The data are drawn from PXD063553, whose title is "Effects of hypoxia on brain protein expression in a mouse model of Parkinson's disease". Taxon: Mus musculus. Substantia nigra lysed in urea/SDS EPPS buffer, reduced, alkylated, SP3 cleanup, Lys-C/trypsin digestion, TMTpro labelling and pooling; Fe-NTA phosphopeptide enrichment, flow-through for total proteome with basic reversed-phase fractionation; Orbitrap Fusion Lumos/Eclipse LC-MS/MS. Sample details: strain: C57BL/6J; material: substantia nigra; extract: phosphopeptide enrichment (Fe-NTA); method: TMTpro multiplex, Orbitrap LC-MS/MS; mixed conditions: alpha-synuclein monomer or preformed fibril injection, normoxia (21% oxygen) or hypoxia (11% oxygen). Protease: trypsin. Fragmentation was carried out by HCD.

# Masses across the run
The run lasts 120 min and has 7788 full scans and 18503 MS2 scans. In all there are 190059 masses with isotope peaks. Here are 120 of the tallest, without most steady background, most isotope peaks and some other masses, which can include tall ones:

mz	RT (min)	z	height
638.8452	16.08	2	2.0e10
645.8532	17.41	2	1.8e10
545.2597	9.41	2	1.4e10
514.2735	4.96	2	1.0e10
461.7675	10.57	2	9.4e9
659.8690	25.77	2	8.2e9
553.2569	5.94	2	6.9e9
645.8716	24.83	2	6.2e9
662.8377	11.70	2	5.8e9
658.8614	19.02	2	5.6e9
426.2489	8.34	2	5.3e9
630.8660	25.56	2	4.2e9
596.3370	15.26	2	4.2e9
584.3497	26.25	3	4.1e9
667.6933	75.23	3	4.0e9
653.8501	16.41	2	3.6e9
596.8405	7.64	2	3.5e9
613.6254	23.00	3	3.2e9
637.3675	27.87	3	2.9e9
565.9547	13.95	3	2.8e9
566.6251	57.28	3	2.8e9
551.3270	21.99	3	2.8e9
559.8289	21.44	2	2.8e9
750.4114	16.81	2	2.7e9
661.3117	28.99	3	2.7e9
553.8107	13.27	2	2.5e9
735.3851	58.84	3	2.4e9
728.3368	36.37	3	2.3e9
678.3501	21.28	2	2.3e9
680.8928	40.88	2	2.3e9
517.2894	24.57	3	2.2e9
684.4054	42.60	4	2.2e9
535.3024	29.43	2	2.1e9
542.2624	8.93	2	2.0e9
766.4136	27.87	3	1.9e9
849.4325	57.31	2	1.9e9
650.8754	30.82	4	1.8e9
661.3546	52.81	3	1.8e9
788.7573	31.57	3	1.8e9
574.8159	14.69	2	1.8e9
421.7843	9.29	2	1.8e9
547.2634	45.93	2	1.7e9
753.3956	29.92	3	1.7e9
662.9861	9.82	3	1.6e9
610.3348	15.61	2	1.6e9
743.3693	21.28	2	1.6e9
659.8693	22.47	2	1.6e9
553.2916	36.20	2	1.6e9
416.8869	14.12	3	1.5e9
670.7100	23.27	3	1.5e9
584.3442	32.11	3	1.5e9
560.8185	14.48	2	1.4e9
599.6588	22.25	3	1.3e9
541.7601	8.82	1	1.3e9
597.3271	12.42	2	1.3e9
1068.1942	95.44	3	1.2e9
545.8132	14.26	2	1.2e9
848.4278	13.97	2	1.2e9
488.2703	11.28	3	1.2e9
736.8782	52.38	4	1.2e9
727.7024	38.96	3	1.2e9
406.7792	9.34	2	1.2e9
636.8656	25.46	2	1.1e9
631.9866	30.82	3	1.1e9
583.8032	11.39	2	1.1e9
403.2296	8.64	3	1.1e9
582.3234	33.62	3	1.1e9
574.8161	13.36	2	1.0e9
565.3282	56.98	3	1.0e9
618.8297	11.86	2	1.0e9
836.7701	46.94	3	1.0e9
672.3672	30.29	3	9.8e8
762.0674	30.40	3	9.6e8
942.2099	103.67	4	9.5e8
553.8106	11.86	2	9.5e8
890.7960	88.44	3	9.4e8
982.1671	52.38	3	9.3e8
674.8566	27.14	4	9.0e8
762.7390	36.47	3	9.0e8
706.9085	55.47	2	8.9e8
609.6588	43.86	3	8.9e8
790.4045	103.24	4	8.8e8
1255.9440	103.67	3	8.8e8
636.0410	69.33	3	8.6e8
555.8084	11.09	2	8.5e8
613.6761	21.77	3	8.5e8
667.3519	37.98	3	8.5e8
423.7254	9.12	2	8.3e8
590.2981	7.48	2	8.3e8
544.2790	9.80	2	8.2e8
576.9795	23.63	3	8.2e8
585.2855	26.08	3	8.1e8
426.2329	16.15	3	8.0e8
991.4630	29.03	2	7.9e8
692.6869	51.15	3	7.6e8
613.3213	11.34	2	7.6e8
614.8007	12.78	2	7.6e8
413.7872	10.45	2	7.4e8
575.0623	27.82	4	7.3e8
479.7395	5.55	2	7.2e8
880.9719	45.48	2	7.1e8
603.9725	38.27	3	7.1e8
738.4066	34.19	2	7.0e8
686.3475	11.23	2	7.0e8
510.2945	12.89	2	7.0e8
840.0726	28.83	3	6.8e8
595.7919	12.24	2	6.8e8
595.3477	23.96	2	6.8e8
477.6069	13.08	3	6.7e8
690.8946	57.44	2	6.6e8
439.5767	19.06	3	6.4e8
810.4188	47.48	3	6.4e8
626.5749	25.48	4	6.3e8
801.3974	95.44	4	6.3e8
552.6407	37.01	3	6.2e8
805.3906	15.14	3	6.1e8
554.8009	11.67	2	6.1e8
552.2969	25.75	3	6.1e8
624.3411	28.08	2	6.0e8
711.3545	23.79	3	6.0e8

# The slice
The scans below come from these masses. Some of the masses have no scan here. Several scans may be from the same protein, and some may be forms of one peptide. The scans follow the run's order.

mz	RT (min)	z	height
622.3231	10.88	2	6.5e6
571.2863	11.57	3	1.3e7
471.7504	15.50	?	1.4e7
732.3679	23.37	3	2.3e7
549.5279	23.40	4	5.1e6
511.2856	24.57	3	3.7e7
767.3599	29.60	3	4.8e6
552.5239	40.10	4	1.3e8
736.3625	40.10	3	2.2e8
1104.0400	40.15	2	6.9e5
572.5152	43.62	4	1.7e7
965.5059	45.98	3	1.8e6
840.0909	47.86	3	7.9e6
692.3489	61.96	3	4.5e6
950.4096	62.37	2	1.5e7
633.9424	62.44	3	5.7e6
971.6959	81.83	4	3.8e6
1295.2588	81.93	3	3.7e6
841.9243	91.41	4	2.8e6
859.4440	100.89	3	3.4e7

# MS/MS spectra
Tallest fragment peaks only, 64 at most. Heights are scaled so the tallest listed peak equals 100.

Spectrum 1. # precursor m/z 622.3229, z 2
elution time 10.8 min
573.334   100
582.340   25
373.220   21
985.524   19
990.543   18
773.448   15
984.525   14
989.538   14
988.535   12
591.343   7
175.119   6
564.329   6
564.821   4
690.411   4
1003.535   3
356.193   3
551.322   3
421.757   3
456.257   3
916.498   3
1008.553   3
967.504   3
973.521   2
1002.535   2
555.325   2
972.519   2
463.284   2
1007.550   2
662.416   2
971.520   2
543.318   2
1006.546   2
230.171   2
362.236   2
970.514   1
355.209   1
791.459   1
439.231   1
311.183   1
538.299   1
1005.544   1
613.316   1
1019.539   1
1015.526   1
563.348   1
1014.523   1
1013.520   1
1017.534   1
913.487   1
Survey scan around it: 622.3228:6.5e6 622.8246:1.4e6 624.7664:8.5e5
Fragment assignments: 175.12 [y1] | 373.22 [y3] | 362.24 [b1] | 463.28 [b2] | 591.34 [b3] | 690.41 [b4] | 355.21 [y3-H2O] | 356.19 [y3-NH3] | 456.26 [y4-H3PO4] | 555.33 [y5-H3PO4] | 773.45 [b5-H3PO4] | 563.35 [a3] | 662.42 [a4] | 573.33 [precursor-H3PO4++] | 613.32 [precursor-H2O++]
Ranked matches:
  [TMTpro]-GTQVT[Phospho]PTR [98%]
Source protein: XK-related protein 6 (Xkr6, E9Q6C8)

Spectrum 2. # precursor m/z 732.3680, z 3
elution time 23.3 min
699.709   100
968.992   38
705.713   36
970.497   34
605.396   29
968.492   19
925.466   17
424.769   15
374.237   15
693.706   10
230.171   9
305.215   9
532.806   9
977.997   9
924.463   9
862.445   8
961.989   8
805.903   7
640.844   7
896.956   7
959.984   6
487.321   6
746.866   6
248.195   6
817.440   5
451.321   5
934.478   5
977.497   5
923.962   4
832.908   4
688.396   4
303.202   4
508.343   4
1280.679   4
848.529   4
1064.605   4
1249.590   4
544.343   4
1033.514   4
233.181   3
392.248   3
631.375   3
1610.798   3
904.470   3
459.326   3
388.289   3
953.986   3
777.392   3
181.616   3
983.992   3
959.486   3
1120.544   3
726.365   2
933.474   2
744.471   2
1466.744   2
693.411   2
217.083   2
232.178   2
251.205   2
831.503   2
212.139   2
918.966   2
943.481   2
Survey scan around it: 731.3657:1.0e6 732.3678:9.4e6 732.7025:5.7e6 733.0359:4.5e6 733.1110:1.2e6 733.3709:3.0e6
Fragment assignments: 451.32 [y1] | 508.34 [y2] | 605.40 [y3] | 303.20 [y3++] | 848.53 [y5] | 424.77 [y5++] | 1064.61 [y7] | 532.81 [y7++] | 1280.68 [y9] | 640.84 [y9++] | 1466.74 [y11] | 777.39 [y12++] | 1610.80 [y13] | 805.90 [y13++] | 862.45 [y14++] | 744.47 [y4-NH3] | 831.50 [y5-NH3] | 487.32 [b2-H3PO4] | 544.34 [b3-H3PO4] | 631.38 [b4-H3PO4] | 688.40 [b5-H3PO4] | 817.44 [b6-H3PO4] | 904.47 [b7-H3PO4] | 1033.51 [b8-H3PO4] | 1120.54 [b9-H3PO4] | 1249.59 [b10-H3PO4] | 746.87 [b12-H3PO4++] | 699.71 [precursor-H3PO4+++] | 726.37 [precursor-H2O+++] | 217.08 [int(ES)] | 305.22 [whole tag]
Ranked matches:
  [TMTpro]-S[Phospho]LGSGESESESRPGK[TMTpro] [99%]
Source protein: Regulator of G-protein signaling 14 (Rgs14, P97492)

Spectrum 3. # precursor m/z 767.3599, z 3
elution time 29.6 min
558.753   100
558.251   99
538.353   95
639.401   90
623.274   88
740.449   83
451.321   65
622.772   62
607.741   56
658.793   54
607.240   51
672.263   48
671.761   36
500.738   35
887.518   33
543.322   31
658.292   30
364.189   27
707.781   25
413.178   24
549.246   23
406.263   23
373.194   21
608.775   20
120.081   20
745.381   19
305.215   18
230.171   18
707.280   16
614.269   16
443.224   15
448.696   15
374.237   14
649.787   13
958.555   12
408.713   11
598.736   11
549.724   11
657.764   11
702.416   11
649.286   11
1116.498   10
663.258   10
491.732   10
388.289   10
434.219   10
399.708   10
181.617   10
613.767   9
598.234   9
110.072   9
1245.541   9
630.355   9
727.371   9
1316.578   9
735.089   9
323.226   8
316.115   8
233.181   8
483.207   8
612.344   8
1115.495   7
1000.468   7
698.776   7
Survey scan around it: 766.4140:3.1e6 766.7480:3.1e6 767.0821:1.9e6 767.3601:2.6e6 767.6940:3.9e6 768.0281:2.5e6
Fragment assignments: 451.32 [y1] | 538.35 [y2] | 639.40 [y3] | 740.45 [y4] | 887.52 [y5] | 958.56 [y6] | 406.26 [b1] | 543.32 [b2] | 630.36 [b3] | 745.38 [b4] | 373.19 [b4++] | 408.71 [b5++] | 549.72 [b7++] | 607.24 [b8++] | 671.76 [b9++] | 707.28 [b10++] | 612.34 [b3-H2O] | 727.37 [b4-H2O] | 364.19 [b4-H2O++] | 399.71 [b5-H2O++] | 443.22 [b6-H3PO4++] | 483.21 [b6-H2O++] | 1000.47 [b7-H3PO4] | 500.74 [b7-H3PO4++] | 1115.50 [b8-H3PO4] | 558.25 [b8-H3PO4++] | 598.23 [b8-H2O++] | 622.77 [b9-H3PO4++] | 658.29 [b10-H3PO4++] | 316.12 [int(DEA)] | 110.07 [imm. H] | 120.08 [imm. F] | 305.22 [whole tag] | 558.75 [b8-H3PO4++ 13C] | 598.74 [b8-H2O++ 13C] | 607.74 [b8++ 13C] | 623.27 [b9-H3PO4++ 13C] | 672.26 [b9++ 13C] | 707.78 [b10++ 13C] | 1116.50 [b8-H3PO4 13C]
Ranked matches:
  [TMTpro]-THSDAS[Phospho]DDEAFTTSK[TMTpro] [55%]
  [TMTpro]-THS[Phospho]DASDDEAFTTSK[TMTpro] [45%]
Positional isomers that this scan does not fully resolve.
Source protein: Rho GTPase-activating protein 5 (Arhgap5, P97393)

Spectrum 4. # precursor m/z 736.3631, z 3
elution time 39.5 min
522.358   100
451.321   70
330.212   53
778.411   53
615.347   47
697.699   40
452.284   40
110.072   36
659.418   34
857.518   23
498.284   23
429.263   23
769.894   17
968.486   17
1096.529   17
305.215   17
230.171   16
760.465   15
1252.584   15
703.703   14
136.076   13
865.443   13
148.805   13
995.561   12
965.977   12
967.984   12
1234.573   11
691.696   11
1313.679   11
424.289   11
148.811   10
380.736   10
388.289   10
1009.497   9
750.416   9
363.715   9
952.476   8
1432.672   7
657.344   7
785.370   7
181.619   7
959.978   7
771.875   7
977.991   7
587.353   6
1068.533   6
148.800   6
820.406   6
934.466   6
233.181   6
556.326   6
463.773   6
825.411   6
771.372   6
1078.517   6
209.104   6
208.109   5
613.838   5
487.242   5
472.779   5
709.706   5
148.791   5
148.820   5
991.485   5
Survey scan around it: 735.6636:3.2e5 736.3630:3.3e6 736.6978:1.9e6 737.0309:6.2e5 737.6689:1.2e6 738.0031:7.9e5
Fragment assignments: 451.32 [y1] | 522.36 [y2] | 659.42 [y3] | 330.21 [y3++] | 760.47 [y4] | 380.74 [y4++] | 857.52 [y5] | 429.26 [y5++] | 452.28 [b1] | 615.35 [b2] | 778.41 [b3] | 865.44 [b4] | 952.48 [b5] | 1009.50 [b6] | 1096.53 [b7] | 463.77 [y6-H3PO4++] | 934.47 [b5-H2O] | 991.49 [b6-H2O] | 1078.52 [b7-H2O] | 1252.58 [b9-H3PO4] | 424.29 [a1] | 587.35 [a2] | 750.42 [a3] | 1068.53 [a7] | 703.70 [precursor-H3PO4+++] | 209.10 [int(HA)] | 110.07 [imm. H] | 136.08 [imm. Y] | 305.22 [whole tag]
Ranked matches:
  [TMTpro]-FYYSSGSSS[Phospho]PTHAK[TMTpro] [80%]
  [TMTpro]-FYYSSGSS[Phospho]SPTHAK[TMTpro] [15%]
Positional isomers that this scan does not fully resolve.
Source protein: Claudin-11 (Cldn11, Q60771)

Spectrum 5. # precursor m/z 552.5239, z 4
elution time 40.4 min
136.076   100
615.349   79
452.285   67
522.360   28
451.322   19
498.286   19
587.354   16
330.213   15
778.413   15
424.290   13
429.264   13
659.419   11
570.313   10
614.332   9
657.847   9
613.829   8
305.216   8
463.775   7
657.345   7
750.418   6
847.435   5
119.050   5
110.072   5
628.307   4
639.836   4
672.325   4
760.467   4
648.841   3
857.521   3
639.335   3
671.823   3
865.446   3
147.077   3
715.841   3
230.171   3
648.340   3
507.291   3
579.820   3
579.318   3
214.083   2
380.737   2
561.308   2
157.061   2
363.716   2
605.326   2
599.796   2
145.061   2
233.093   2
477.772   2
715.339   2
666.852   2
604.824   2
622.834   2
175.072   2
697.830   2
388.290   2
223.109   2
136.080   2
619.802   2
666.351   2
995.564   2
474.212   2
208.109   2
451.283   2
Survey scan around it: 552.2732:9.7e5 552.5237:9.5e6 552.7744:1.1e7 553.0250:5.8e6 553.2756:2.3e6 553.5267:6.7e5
Fragment assignments: 451.32 [y1] | 522.36 [y2] | 659.42 [y3] | 330.21 [y3++] | 760.47 [y4] | 380.74 [y4++] | 857.52 [y5] | 429.26 [y5++] | 599.80 [y8++] | 628.31 [y9++] | 671.82 [y10++] | 715.34 [y11++] | 452.29 [b1] | 615.35 [b2] | 778.41 [b3] | 865.45 [b4] | 463.78 [y6-H3PO4++] | 507.29 [y7-H3PO4++] | 579.32 [y9-H3PO4++] | 622.83 [y10-H3PO4++] | 666.35 [y11-H3PO4++] | 847.44 [b4-H2O] | 424.29 [a1] | 587.35 [a2] | 750.42 [a3] | 145.06 [int(SG)] | 147.08 [int(SS-CO)] | 157.06 [int(SS-H2O)] | 175.07 [int(SS)] | 110.07 [imm. H] | 136.08 [imm. Y] | 305.22 [whole tag] | 579.82 [y9-H3PO4++ 13C] | 666.85 [y11-H3PO4++ 13C] | 672.33 [y10++ 13C] | 715.84 [y11++ 13C]
Ranked matches:
  [TMTpro]-FYYSSGSSS[Phospho]PTHAK[TMTpro] [95%]
Source protein: Claudin-11 (Cldn11, Q60771)

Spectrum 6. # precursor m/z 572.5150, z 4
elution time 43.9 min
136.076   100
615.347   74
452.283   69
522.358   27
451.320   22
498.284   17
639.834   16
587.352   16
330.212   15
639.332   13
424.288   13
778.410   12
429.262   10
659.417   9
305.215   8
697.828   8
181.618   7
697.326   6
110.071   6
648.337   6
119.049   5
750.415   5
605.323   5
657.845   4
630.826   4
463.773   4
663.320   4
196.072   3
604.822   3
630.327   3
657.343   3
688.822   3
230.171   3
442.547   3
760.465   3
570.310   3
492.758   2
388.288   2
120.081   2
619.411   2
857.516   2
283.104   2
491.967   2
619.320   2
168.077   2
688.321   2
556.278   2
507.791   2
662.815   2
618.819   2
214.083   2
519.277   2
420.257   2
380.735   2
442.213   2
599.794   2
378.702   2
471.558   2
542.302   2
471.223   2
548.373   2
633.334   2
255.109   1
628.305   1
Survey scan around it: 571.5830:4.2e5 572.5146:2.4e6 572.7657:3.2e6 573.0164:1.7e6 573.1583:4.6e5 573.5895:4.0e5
Compared with scan 5, the neutral mass is about 79.96 Da heavier. The peaks in common include that scan's y3, y3++, y4, y4++, y5, y5++, y8++ and y9++.
Fragment assignments: 451.32 [y1] | 522.36 [y2] | 659.42 [y3] | 330.21 [y3++] | 760.47 [y4] | 380.74 [y4++] | 857.52 [y5] | 429.26 [y5++] | 556.28 [y7++] | 599.79 [y8++] | 628.31 [y9++] | 452.28 [b1] | 615.35 [b2] | 778.41 [b3] | 420.26 [y5-H2O++] | 463.77 [y6-H3PO4++] | 662.82 [y10-H3PO4++] | 424.29 [a1] | 587.35 [a2] | 750.42 [a3] | 110.07 [imm. H] | 120.08 [imm. F] | 136.08 [imm. Y] | 305.22 [whole tag]
Ranked matches:
  [TMTpro]-FYYSS[Phospho]GSSS[Phospho]PTHAK[TMTpro] [80%]
  [TMTpro]-FYYS[Phospho]SGSSS[Phospho]PTHAK[TMTpro] [5%]
  [TMTpro]-FYYSSGS[Phospho]SS[Phospho]PTHAK[TMTpro] [5%]
Positional isomers that this scan does not fully resolve.
Source protein: Claudin-11 (Cldn11, Q60771)

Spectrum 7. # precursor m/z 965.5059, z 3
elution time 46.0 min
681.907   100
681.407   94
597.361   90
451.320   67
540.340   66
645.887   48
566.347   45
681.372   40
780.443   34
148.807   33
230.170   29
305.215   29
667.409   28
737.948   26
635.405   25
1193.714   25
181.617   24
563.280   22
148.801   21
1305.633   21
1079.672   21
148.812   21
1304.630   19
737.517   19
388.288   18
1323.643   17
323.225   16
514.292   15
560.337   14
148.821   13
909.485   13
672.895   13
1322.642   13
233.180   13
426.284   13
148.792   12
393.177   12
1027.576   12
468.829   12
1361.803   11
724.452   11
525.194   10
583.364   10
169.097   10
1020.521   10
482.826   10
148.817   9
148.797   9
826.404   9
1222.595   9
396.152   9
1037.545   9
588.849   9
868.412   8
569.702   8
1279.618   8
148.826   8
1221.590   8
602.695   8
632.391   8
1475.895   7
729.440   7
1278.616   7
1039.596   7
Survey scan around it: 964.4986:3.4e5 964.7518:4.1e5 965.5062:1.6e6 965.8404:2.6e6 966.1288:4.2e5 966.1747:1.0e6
Fragment assignments: 451.32 [y1] | 566.35 [y2] | 681.37 [y3] | 780.44 [y4] | 909.49 [y5] | 1037.55 [y6] | 737.52 [b1] | 426.28 [b3++] | 482.83 [b4++] | 1079.67 [b5] | 540.34 [b5++] | 1193.71 [b6] | 597.36 [b6++] | 645.89 [b7++] | 1361.80 [b8] | 681.41 [b8++] | 737.95 [b9++] | 1222.60 [b17++] | 1020.52 [y6-NH3] | 1221.59 [y8-H3PO4] | 1322.64 [y9-H3PO4] | 588.85 [b6-NH3++] | 672.90 [b8-NH3++] | 729.44 [b9-NH3++] | 169.10 [int(PA)] | 305.22 [whole tag] | 681.91 [b8++ 13C] | 1323.64 [y9-H3PO4 13C]
Ranked matches:
  [TMTpro]-K[TMTpro]GGIDNPAITS[Phospho]DQEVDDK[TMTpro] [90%]
  [TMTpro]-K[TMTpro]GGIDNPAIT[Phospho]SDQEVDDK[TMTpro] [10%]
Positional isomers that this scan does not fully resolve.
Source protein: Rho GTPase-activating protein 5 (Arhgap5, P97393)

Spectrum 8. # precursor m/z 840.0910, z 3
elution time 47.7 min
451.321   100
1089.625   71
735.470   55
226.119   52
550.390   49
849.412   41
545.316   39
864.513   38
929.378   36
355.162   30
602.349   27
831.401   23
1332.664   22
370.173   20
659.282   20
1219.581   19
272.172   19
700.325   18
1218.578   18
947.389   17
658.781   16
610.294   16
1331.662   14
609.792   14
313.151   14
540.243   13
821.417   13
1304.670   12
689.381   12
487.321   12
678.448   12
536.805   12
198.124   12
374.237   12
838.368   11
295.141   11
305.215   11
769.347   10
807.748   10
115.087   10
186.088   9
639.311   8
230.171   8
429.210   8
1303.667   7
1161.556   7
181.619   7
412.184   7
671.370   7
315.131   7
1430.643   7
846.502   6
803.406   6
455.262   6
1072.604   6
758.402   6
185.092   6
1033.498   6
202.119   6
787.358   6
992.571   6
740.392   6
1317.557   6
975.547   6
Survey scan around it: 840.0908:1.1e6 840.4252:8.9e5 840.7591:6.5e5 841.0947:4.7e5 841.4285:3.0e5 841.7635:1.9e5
Fragment assignments: 451.32 [y1] | 550.39 [y2] | 678.45 [y3] | 735.47 [y4] | 864.51 [y5] | 992.57 [y6] | 1089.63 [y7] | 545.32 [y7++] | 700.33 [b3] | 787.36 [b4] | 947.39 [b5] | 846.50 [y5-H2O] | 975.55 [y6-NH3] | 1072.60 [y7-NH3] | 536.81 [y7-NH3++] | 487.32 [b2-H3PO4] | 602.35 [b3-H3PO4] | 689.38 [b4-H3PO4] | 769.35 [b4-H2O] | 849.41 [b5-H3PO4] | 929.38 [b5-H2O] | 1033.50 [b7-H3PO4] | 1161.56 [b8-H3PO4] | 1218.58 [b9-H3PO4] | 1331.66 [b10-H3PO4] | 185.09 [int(PS)] | 186.09 [int(QG)] | 198.12 [int(PQ-CO)] | 226.12 [int(PQ)] | 295.14 [int(PSQ-H2O)] | 313.15 [int(PSQ)] | 315.13 [int(QEG)] | 355.16 [int(PQE)] | 370.17 [int(PSQG)] | 412.18 [int(PQEG)] | 540.24 [int(PQEGQ)] | 639.31 [int(PQEGQV)] | 305.22 [whole tag] | 1219.58 [b9-H3PO4 13C] | 1332.66 [b10-H3PO4 13C]
Ranked matches:
  [TMTpro]-S[Phospho]LDSC[Carbamidomethyl]PSQGLPQEGQVK[TMTpro] [99%]
Source protein: BTB/POZ domain-containing protein 8 (Btbd8, D3YUB6)

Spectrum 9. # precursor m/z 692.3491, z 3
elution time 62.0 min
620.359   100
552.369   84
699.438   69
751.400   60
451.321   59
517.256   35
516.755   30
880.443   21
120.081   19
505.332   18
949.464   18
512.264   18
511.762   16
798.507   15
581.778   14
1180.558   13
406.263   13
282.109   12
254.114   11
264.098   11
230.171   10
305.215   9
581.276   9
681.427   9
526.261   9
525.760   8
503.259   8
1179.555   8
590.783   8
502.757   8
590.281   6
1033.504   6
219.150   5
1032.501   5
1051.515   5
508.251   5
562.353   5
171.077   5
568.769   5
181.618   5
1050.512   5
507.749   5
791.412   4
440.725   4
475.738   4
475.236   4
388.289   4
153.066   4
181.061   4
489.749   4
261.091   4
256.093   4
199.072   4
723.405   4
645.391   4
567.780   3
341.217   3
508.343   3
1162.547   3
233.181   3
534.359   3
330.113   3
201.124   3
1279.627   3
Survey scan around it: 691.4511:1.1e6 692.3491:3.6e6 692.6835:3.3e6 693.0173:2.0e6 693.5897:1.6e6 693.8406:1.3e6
Fragment assignments: 451.32 [y1] | 552.37 [y2] | 699.44 [y3] | 798.51 [y4] | 406.26 [b1] | 505.33 [b2] | 620.36 [b3] | 751.40 [b4] | 880.44 [b5] | 534.36 [y2-H2O] | 681.43 [y3-H2O] | 341.22 [y3-H2O++] | 949.46 [b6-H3PO4] | 1050.51 [b7-H3PO4] | 1179.56 [b8-H3PO4] | 723.41 [a4] | 261.09 [int(ME)] | 120.08 [imm. F] | 305.22 [whole tag] | 1051.52 [b7-H3PO4 13C]
Ranked matches:
  [TMTpro]-TVDMES[Phospho]TEVFTK[TMTpro] [98%]
Source protein: Alpha-S2-casein (CSN1S2, P02663, Bos taurus), a common contaminant

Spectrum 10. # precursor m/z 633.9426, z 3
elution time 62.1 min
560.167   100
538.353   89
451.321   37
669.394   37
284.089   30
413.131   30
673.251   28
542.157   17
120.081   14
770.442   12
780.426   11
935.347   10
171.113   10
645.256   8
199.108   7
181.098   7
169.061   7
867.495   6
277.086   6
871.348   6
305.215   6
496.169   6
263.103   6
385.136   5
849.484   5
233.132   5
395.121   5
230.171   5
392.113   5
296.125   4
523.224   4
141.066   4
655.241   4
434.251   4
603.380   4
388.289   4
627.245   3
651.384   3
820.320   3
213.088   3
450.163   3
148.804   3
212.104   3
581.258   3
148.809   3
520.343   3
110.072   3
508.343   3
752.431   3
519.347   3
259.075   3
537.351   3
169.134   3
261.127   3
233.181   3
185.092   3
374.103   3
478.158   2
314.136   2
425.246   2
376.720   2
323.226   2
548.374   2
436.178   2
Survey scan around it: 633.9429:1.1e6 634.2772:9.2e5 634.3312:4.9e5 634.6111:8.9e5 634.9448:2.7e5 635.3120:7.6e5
Fragment assignments: 451.32 [y1] | 538.35 [y2] | 669.39 [y3] | 770.44 [y4] | 867.50 [y5] | 434.25 [y5++] | 520.34 [y2-H2O] | 651.38 [y3-H2O] | 752.43 [y4-H2O] | 376.72 [y4-H2O++] | 849.48 [y5-H2O] | 425.25 [y5-H2O++] | 169.06 [b2-H3PO4] | 284.09 [b3-H3PO4] | 413.13 [b4-H3PO4] | 560.17 [b5-H3PO4] | 673.25 [b6-H3PO4] | 820.32 [b7-H3PO4] | 935.35 [b8-H3PO4] | 171.11 [int(PT-CO)] | 181.10 [int(PT-H2O)] | 185.09 [int(DP-CO)] | 199.11 [int(PT)] | 213.09 [int(DP)] | 233.13 [int(M[Oxidation]I-CO)] | 259.08 [int(EM[Oxidation]-H2O)] | 261.13 [int(M[Oxidation]I)] | 263.10 [int(FD)] | 277.09 [int(EM[Oxidation])] | 296.13 [int(DPT-H2O)] | 314.14 [int(DPT)] | 374.10 [int(DEM[Oxidation]-H2O)] | 392.11 [int(DEM[Oxidation])] | 523.22 [int(M[Oxidation]IFD)] | 120.08 [imm. F] | 305.22 [whole tag]
Ranked matches:
  [Acetyl]-S[Phospho]GDEM[Oxidation]IFDPTMSK[TMTpro] [99%]
Source protein: Eukaryotic translation initiation factor 2 subunit 2 (Eif2s2, Q99L45)

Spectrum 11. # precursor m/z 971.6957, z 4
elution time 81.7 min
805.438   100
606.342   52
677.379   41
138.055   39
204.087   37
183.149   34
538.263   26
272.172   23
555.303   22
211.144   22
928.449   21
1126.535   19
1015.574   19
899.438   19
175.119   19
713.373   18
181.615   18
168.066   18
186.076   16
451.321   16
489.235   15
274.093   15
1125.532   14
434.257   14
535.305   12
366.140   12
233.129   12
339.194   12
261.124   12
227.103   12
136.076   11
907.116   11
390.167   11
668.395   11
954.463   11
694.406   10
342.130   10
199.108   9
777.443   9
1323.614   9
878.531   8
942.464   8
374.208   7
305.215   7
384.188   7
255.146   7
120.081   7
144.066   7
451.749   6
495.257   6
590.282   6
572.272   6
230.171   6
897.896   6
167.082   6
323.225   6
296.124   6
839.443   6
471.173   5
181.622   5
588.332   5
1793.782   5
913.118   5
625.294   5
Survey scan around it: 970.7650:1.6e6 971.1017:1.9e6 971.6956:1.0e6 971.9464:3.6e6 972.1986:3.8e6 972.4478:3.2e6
Fragment assignments: 175.12 [y1] | 272.17 [y2] | 555.30 [y4] | 713.37 [y6] | 899.44 [y8] | 1125.53 [y10] | 434.26 [b1] | 535.31 [b2] | 606.34 [b3] | 677.38 [b4] | 805.44 [b5] | 1015.57 [b7] | 255.15 [y2-NH3] | 588.33 [b3-H2O] | 777.44 [a5] | 342.13 [int(PED)] | 374.21 [int(PLY)] | 390.17 [int(PYE)] | 471.17 [int(EPED)] | 489.24 [int(PLYD)] | 590.28 [int(PLYDT)] | 136.08 [imm. Y] | 305.22 [whole tag]
Ranked matches:
  [TMTpro]-ETAAQPLPLYDTPYEPEDEGAS[Phospho]PEGEGTPWPR [25%]
  [TMTpro]-ETAAQPLPLYDTPY[Phospho]EPEDEGASPEGEGTPWPR [20%]
  [TMTpro]-ETAAQPLPLY[Phospho]DTPYEPEDEGASPEGEGTPWPR [20%]
  [TMTpro]-ETAAQPLPLYDT[Phospho]PYEPEDEGASPEGEGTPWPR [20%]
Positional isomers that this scan does not fully resolve.
Source protein: SH2 domain-containing adapter protein F (Shf, Q8CG80)

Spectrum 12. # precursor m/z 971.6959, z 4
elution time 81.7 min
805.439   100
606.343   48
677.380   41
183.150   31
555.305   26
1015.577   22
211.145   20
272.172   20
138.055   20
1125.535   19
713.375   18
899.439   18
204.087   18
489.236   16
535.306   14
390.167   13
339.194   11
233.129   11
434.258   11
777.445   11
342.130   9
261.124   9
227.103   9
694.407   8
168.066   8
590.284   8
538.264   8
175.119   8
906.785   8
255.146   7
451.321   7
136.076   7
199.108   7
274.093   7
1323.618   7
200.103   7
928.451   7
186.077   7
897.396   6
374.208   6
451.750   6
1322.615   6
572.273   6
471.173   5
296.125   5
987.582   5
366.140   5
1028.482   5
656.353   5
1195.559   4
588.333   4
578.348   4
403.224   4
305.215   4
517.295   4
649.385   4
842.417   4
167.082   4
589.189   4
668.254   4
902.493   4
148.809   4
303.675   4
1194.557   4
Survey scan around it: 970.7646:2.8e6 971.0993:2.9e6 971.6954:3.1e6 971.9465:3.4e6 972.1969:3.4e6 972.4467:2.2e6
Fragment assignments: 175.12 [y1] | 272.17 [y2] | 555.31 [y4] | 656.35 [y5] | 713.38 [y6] | 842.42 [y7] | 899.44 [y8] | 1028.48 [y9] | 1125.54 [y10] | 434.26 [b1] | 535.31 [b2] | 606.34 [b3] | 677.38 [b4] | 805.44 [b5] | 902.49 [b6] | 1015.58 [b7] | 255.15 [y2-NH3] | 1194.56 [y11-H3PO4] | 1322.62 [y13-H3PO4] | 517.30 [b2-H2O] | 588.33 [b3-H2O] | 578.35 [a3] | 649.39 [a4] | 777.45 [a5] | 987.58 [a7] | 183.15 [int(PL-CO)] | 199.11 [int(TP)] | 200.10 [int(AQ)] | 211.15 [int(PL)] | 227.10 [int(EP)] | 233.13 [int(PY-CO)] | 261.12 [int(PY)] | 342.13 [int(PED)] | 374.21 [int(PLY)] | 390.17 [int(PYE)] | 471.17 [int(EPED)] | 489.24 [int(PLYD)] | 590.28 [int(PLYDT)] | 136.08 [imm. Y] | 305.22 [whole tag] | 1195.56 [y11-H3PO4 13C] | 1323.62 [y13-H3PO4 13C]
Ranked matches:
  [TMTpro]-ETAAQPLPLYDTPYEPEDEGAS[Phospho]PEGEGTPWPR [95%]
Source protein: SH2 domain-containing adapter protein F (Shf, Q8CG80)

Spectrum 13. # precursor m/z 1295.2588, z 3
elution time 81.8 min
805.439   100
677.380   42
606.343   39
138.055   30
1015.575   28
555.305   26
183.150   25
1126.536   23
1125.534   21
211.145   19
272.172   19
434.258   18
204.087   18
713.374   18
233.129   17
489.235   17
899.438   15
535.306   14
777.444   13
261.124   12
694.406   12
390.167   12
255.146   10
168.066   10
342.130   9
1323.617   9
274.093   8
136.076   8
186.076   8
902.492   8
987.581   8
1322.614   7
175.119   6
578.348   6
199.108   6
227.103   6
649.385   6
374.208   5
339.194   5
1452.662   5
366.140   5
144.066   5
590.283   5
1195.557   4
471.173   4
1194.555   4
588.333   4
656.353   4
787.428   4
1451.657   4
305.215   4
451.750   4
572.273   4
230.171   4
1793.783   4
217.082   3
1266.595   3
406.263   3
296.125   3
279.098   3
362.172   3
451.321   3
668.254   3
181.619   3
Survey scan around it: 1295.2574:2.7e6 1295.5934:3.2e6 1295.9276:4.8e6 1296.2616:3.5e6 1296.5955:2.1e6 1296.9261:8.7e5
The same neutral mass as scan 12, at another charge and at about the same time. The peaks in common include that scan's b7, y1, y2, y4, y5, y6, y8 and y10.
Fragment assignments: 175.12 [y1] | 272.17 [y2] | 555.31 [y4] | 656.35 [y5] | 713.37 [y6] | 899.44 [y8] | 1125.53 [y10] | 434.26 [b1] | 535.31 [b2] | 606.34 [b3] | 677.38 [b4] | 805.44 [b5] | 902.49 [b6] | 1015.58 [b7] | 255.15 [y2-NH3] | 1194.56 [y11-H3PO4] | 1322.61 [y13-H3PO4] | 1451.66 [y14-H3PO4] | 588.33 [b3-H2O] | 787.43 [b5-H2O] | 406.26 [a1] | 578.35 [a3] | 649.39 [a4] | 777.44 [a5] | 987.58 [a7] | 183.15 [int(PL-CO)] | 199.11 [int(TP)] | 211.15 [int(PL)] | 217.08 [int(DT)] | 227.10 [int(EP)] | 233.13 [int(PY-CO)] | 261.12 [int(PY)] | 279.10 [int(YD)] | 342.13 [int(PED)] | 362.17 [int(TPY)] | 374.21 [int(PLY)] | 390.17 [int(PYE)] | 471.17 [int(EPED)] | 489.24 [int(PLYD)] | 590.28 [int(PLYDT)] | 136.08 [imm. Y] | 305.22 [whole tag] | 1126.54 [y10 13C] | 1195.56 [y11-H3PO4 13C] | 1323.62 [y13-H3PO4 13C] | 1452.66 [y14-H3PO4 13C]
Ranked matches:
  [TMTpro]-ETAAQPLPLYDTPYEPEDEGAS[Phospho]PEGEGTPWPR [95%]
Source protein: SH2 domain-containing adapter protein F (Shf, Q8CG80)

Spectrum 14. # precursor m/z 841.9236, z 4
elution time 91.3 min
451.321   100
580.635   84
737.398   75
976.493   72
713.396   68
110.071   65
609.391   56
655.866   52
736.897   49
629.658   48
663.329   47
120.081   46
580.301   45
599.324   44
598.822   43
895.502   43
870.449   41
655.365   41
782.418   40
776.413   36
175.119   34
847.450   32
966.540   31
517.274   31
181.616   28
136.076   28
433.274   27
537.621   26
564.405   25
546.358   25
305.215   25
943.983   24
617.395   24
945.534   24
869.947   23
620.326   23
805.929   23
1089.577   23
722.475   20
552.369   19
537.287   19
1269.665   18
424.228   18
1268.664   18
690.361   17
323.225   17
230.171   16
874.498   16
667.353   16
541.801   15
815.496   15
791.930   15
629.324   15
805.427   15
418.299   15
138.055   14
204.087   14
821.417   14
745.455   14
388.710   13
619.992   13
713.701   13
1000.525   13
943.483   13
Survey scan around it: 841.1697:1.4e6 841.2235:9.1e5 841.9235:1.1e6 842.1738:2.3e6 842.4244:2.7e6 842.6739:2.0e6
Fragment assignments: 175.12 [y1] | 517.27 [y4] | 713.40 [y6] | 433.27 [b1] | 546.36 [b2] | 617.40 [b3] | 745.46 [b4] | 874.50 [b5] | 945.53 [b6] | 541.80 [b7++] | 598.82 [b8++] | 655.37 [b9++] | 736.90 [b10++] | 805.43 [b11++] | 537.29 [b11+++] | 869.95 [b12++] | 580.30 [b12+++] | 943.48 [b13++] | 629.32 [b13+++] | 782.42 [y7-H3PO4] | 895.50 [y8-H3PO4] | 966.54 [y9-H3PO4] | 1268.66 [y12-H3PO4] | 110.07 [imm. H] | 120.08 [imm. F] | 136.08 [imm. Y] | 305.22 [whole tag] | 537.62 [b11+++ 13C] | 580.64 [b12+++ 13C] | 599.32 [b8++ 13C] | 655.87 [b9++ 13C] | 737.40 [b10++ 13C] | 805.93 [b11++ 13C] | 870.45 [b12++ 13C] | 943.98 [b13++ 13C] | 1269.67 [y12-H3PO4 13C]
Ranked matches:
  [TMTpro]-QLAQEAHNIYHEFLSSQALS[Phospho]PVNIDR [99%]
Source protein: Regulator of G-protein signaling 14 (Rgs14, P97492)

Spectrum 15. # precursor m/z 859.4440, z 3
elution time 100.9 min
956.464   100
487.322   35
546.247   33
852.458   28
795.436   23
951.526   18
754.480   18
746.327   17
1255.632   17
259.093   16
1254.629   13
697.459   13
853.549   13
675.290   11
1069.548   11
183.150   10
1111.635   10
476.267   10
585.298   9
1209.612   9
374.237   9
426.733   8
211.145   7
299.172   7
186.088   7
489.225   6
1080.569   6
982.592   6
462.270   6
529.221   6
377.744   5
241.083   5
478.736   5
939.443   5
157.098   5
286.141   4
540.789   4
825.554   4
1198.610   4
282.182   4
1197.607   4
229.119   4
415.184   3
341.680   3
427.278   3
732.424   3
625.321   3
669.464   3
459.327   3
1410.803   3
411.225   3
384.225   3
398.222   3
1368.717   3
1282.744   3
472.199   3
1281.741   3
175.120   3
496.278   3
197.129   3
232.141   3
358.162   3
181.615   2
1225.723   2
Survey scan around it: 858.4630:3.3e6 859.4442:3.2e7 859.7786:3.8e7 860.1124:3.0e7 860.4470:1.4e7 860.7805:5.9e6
Fragment assignments: 175.12 [y1] | 232.14 [y2] | 489.23 [y4] | 546.25 [y5] | 675.29 [y6] | 746.33 [y7] | 956.46 [y9] | 478.74 [y9++] | 1069.55 [y10] | 1197.61 [y11] | 1254.63 [y12] | 585.30 [b2] | 795.44 [b4] | 852.46 [b5] | 951.53 [b6] | 1080.57 [b7] | 1209.61 [b8] | 472.20 [y4-NH3] | 529.22 [y5-NH3] | 939.44 [y9-NH3] | 487.32 [b2-H3PO4] | 697.46 [b4-H3PO4] | 754.48 [b5-H3PO4] | 853.55 [b6-H3PO4] | 982.59 [b7-H3PO4] | 1111.64 [b8-H3PO4] | 1281.74 [b10-H3PO4] | 157.10 [int(GV)] | 183.15 [int(LP-CO)] | 186.09 [int(GQ)] | 211.15 [int(LP)] | 229.12 [int(VE)] | 241.08 [int(EE-H2O)] | 259.09 [int(EE)] | 282.18 [int(PLA)] | 286.14 [int(GVE)] | 299.17 [int(LGQ)] | 358.16 [int(VEE)] | 411.23 [int(PLAE)] | 415.18 [int(GVEE)] | 496.28 [int(PLGVE)] | 625.32 [int(PLGVEE)] | 1198.61 [y11 13C] | 1255.63 [y12 13C] | 1282.74 [b10-H3PO4 13C]
Ranked matches:
  [TMTpro]-S[Phospho]LPLGVEELGQLPLAEGPC[Carbamidomethyl]GR [99%]
Source protein: Regulator of G-protein signaling 14 (Rgs14, P97492)

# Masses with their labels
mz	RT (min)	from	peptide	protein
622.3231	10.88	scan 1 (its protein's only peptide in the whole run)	[TMTpro]-GTQVT[Phospho]PTR	Xkr6 (rests on one peptide)
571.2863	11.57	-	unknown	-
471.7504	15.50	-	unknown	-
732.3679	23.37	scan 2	[TMTpro]-S[Phospho]LGSGESESESRPGK[TMTpro]	Rgs14
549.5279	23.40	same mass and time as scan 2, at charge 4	[TMTpro]-S[Phospho]LGSGESESESRPGK[TMTpro]	Rgs14
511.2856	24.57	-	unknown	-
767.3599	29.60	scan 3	[TMTpro]-THSDAS[Phospho]DDEAFTTSK[TMTpro] (site uncertain)	Arhgap5
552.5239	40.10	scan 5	[TMTpro]-FYYSSGSSS[Phospho]PTHAK[TMTpro]	Cldn11
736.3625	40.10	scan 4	[TMTpro]-FYYSSGSSS[Phospho]PTHAK[TMTpro] (site uncertain)	Cldn11
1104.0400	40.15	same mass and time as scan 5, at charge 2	[TMTpro]-FYYSSGSSS[Phospho]PTHAK[TMTpro]	Cldn11
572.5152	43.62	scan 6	[TMTpro]-FYYSS[Phospho]GSSS[Phospho]PTHAK[TMTpro] (site uncertain)	Cldn11
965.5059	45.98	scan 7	[TMTpro]-K[TMTpro]GGIDNPAITS[Phospho]DQEVDDK[TMTpro] (site uncertain)	Arhgap5
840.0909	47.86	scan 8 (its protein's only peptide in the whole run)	[TMTpro]-S[Phospho]LDSC[Carbamidomethyl]PSQGLPQEGQVK[TMTpro]	Btbd8 (rests on one peptide)
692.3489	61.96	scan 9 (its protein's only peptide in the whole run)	[TMTpro]-TVDMES[Phospho]TEVFTK[TMTpro]	CSN1S2 of Bos taurus, a contaminant (rests on one peptide)
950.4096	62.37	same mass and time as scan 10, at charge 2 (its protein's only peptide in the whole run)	[Acetyl]-S[Phospho]GDEM[Oxidation]IFDPTMSK[TMTpro]	Eif2s2 (rests on one peptide)
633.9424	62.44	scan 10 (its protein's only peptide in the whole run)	[Acetyl]-S[Phospho]GDEM[Oxidation]IFDPTMSK[TMTpro]	Eif2s2 (rests on one peptide)
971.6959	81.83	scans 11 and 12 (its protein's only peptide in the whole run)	[TMTpro]-ETAAQPLPLYDTPYEPEDEGAS[Phospho]PEGEGTPWPR	Shf (rests on one peptide)
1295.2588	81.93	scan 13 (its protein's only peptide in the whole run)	[TMTpro]-ETAAQPLPLYDTPYEPEDEGAS[Phospho]PEGEGTPWPR	Shf (rests on one peptide)
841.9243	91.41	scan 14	[TMTpro]-QLAQEAHNIYHEFLSSQALS[Phospho]PVNIDR	Rgs14
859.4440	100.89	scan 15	[TMTpro]-S[Phospho]LPLGVEELGQLPLAEGPC[Carbamidomethyl]GR	Rgs14

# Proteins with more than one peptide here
- Scans 2, 14 and 15: 3 peptides of Regulator of G-protein signaling 14 (Rgs14, P97492). These scans cover residues 113-138, 218-238 and 289-303 of its 547 residues.
- Scans 3 and 7: 2 peptides of Rho GTPase-activating protein 5 (Arhgap5, P97393). These scans cover residues 1172-1186 and 1209-1226 of its 1503 residues.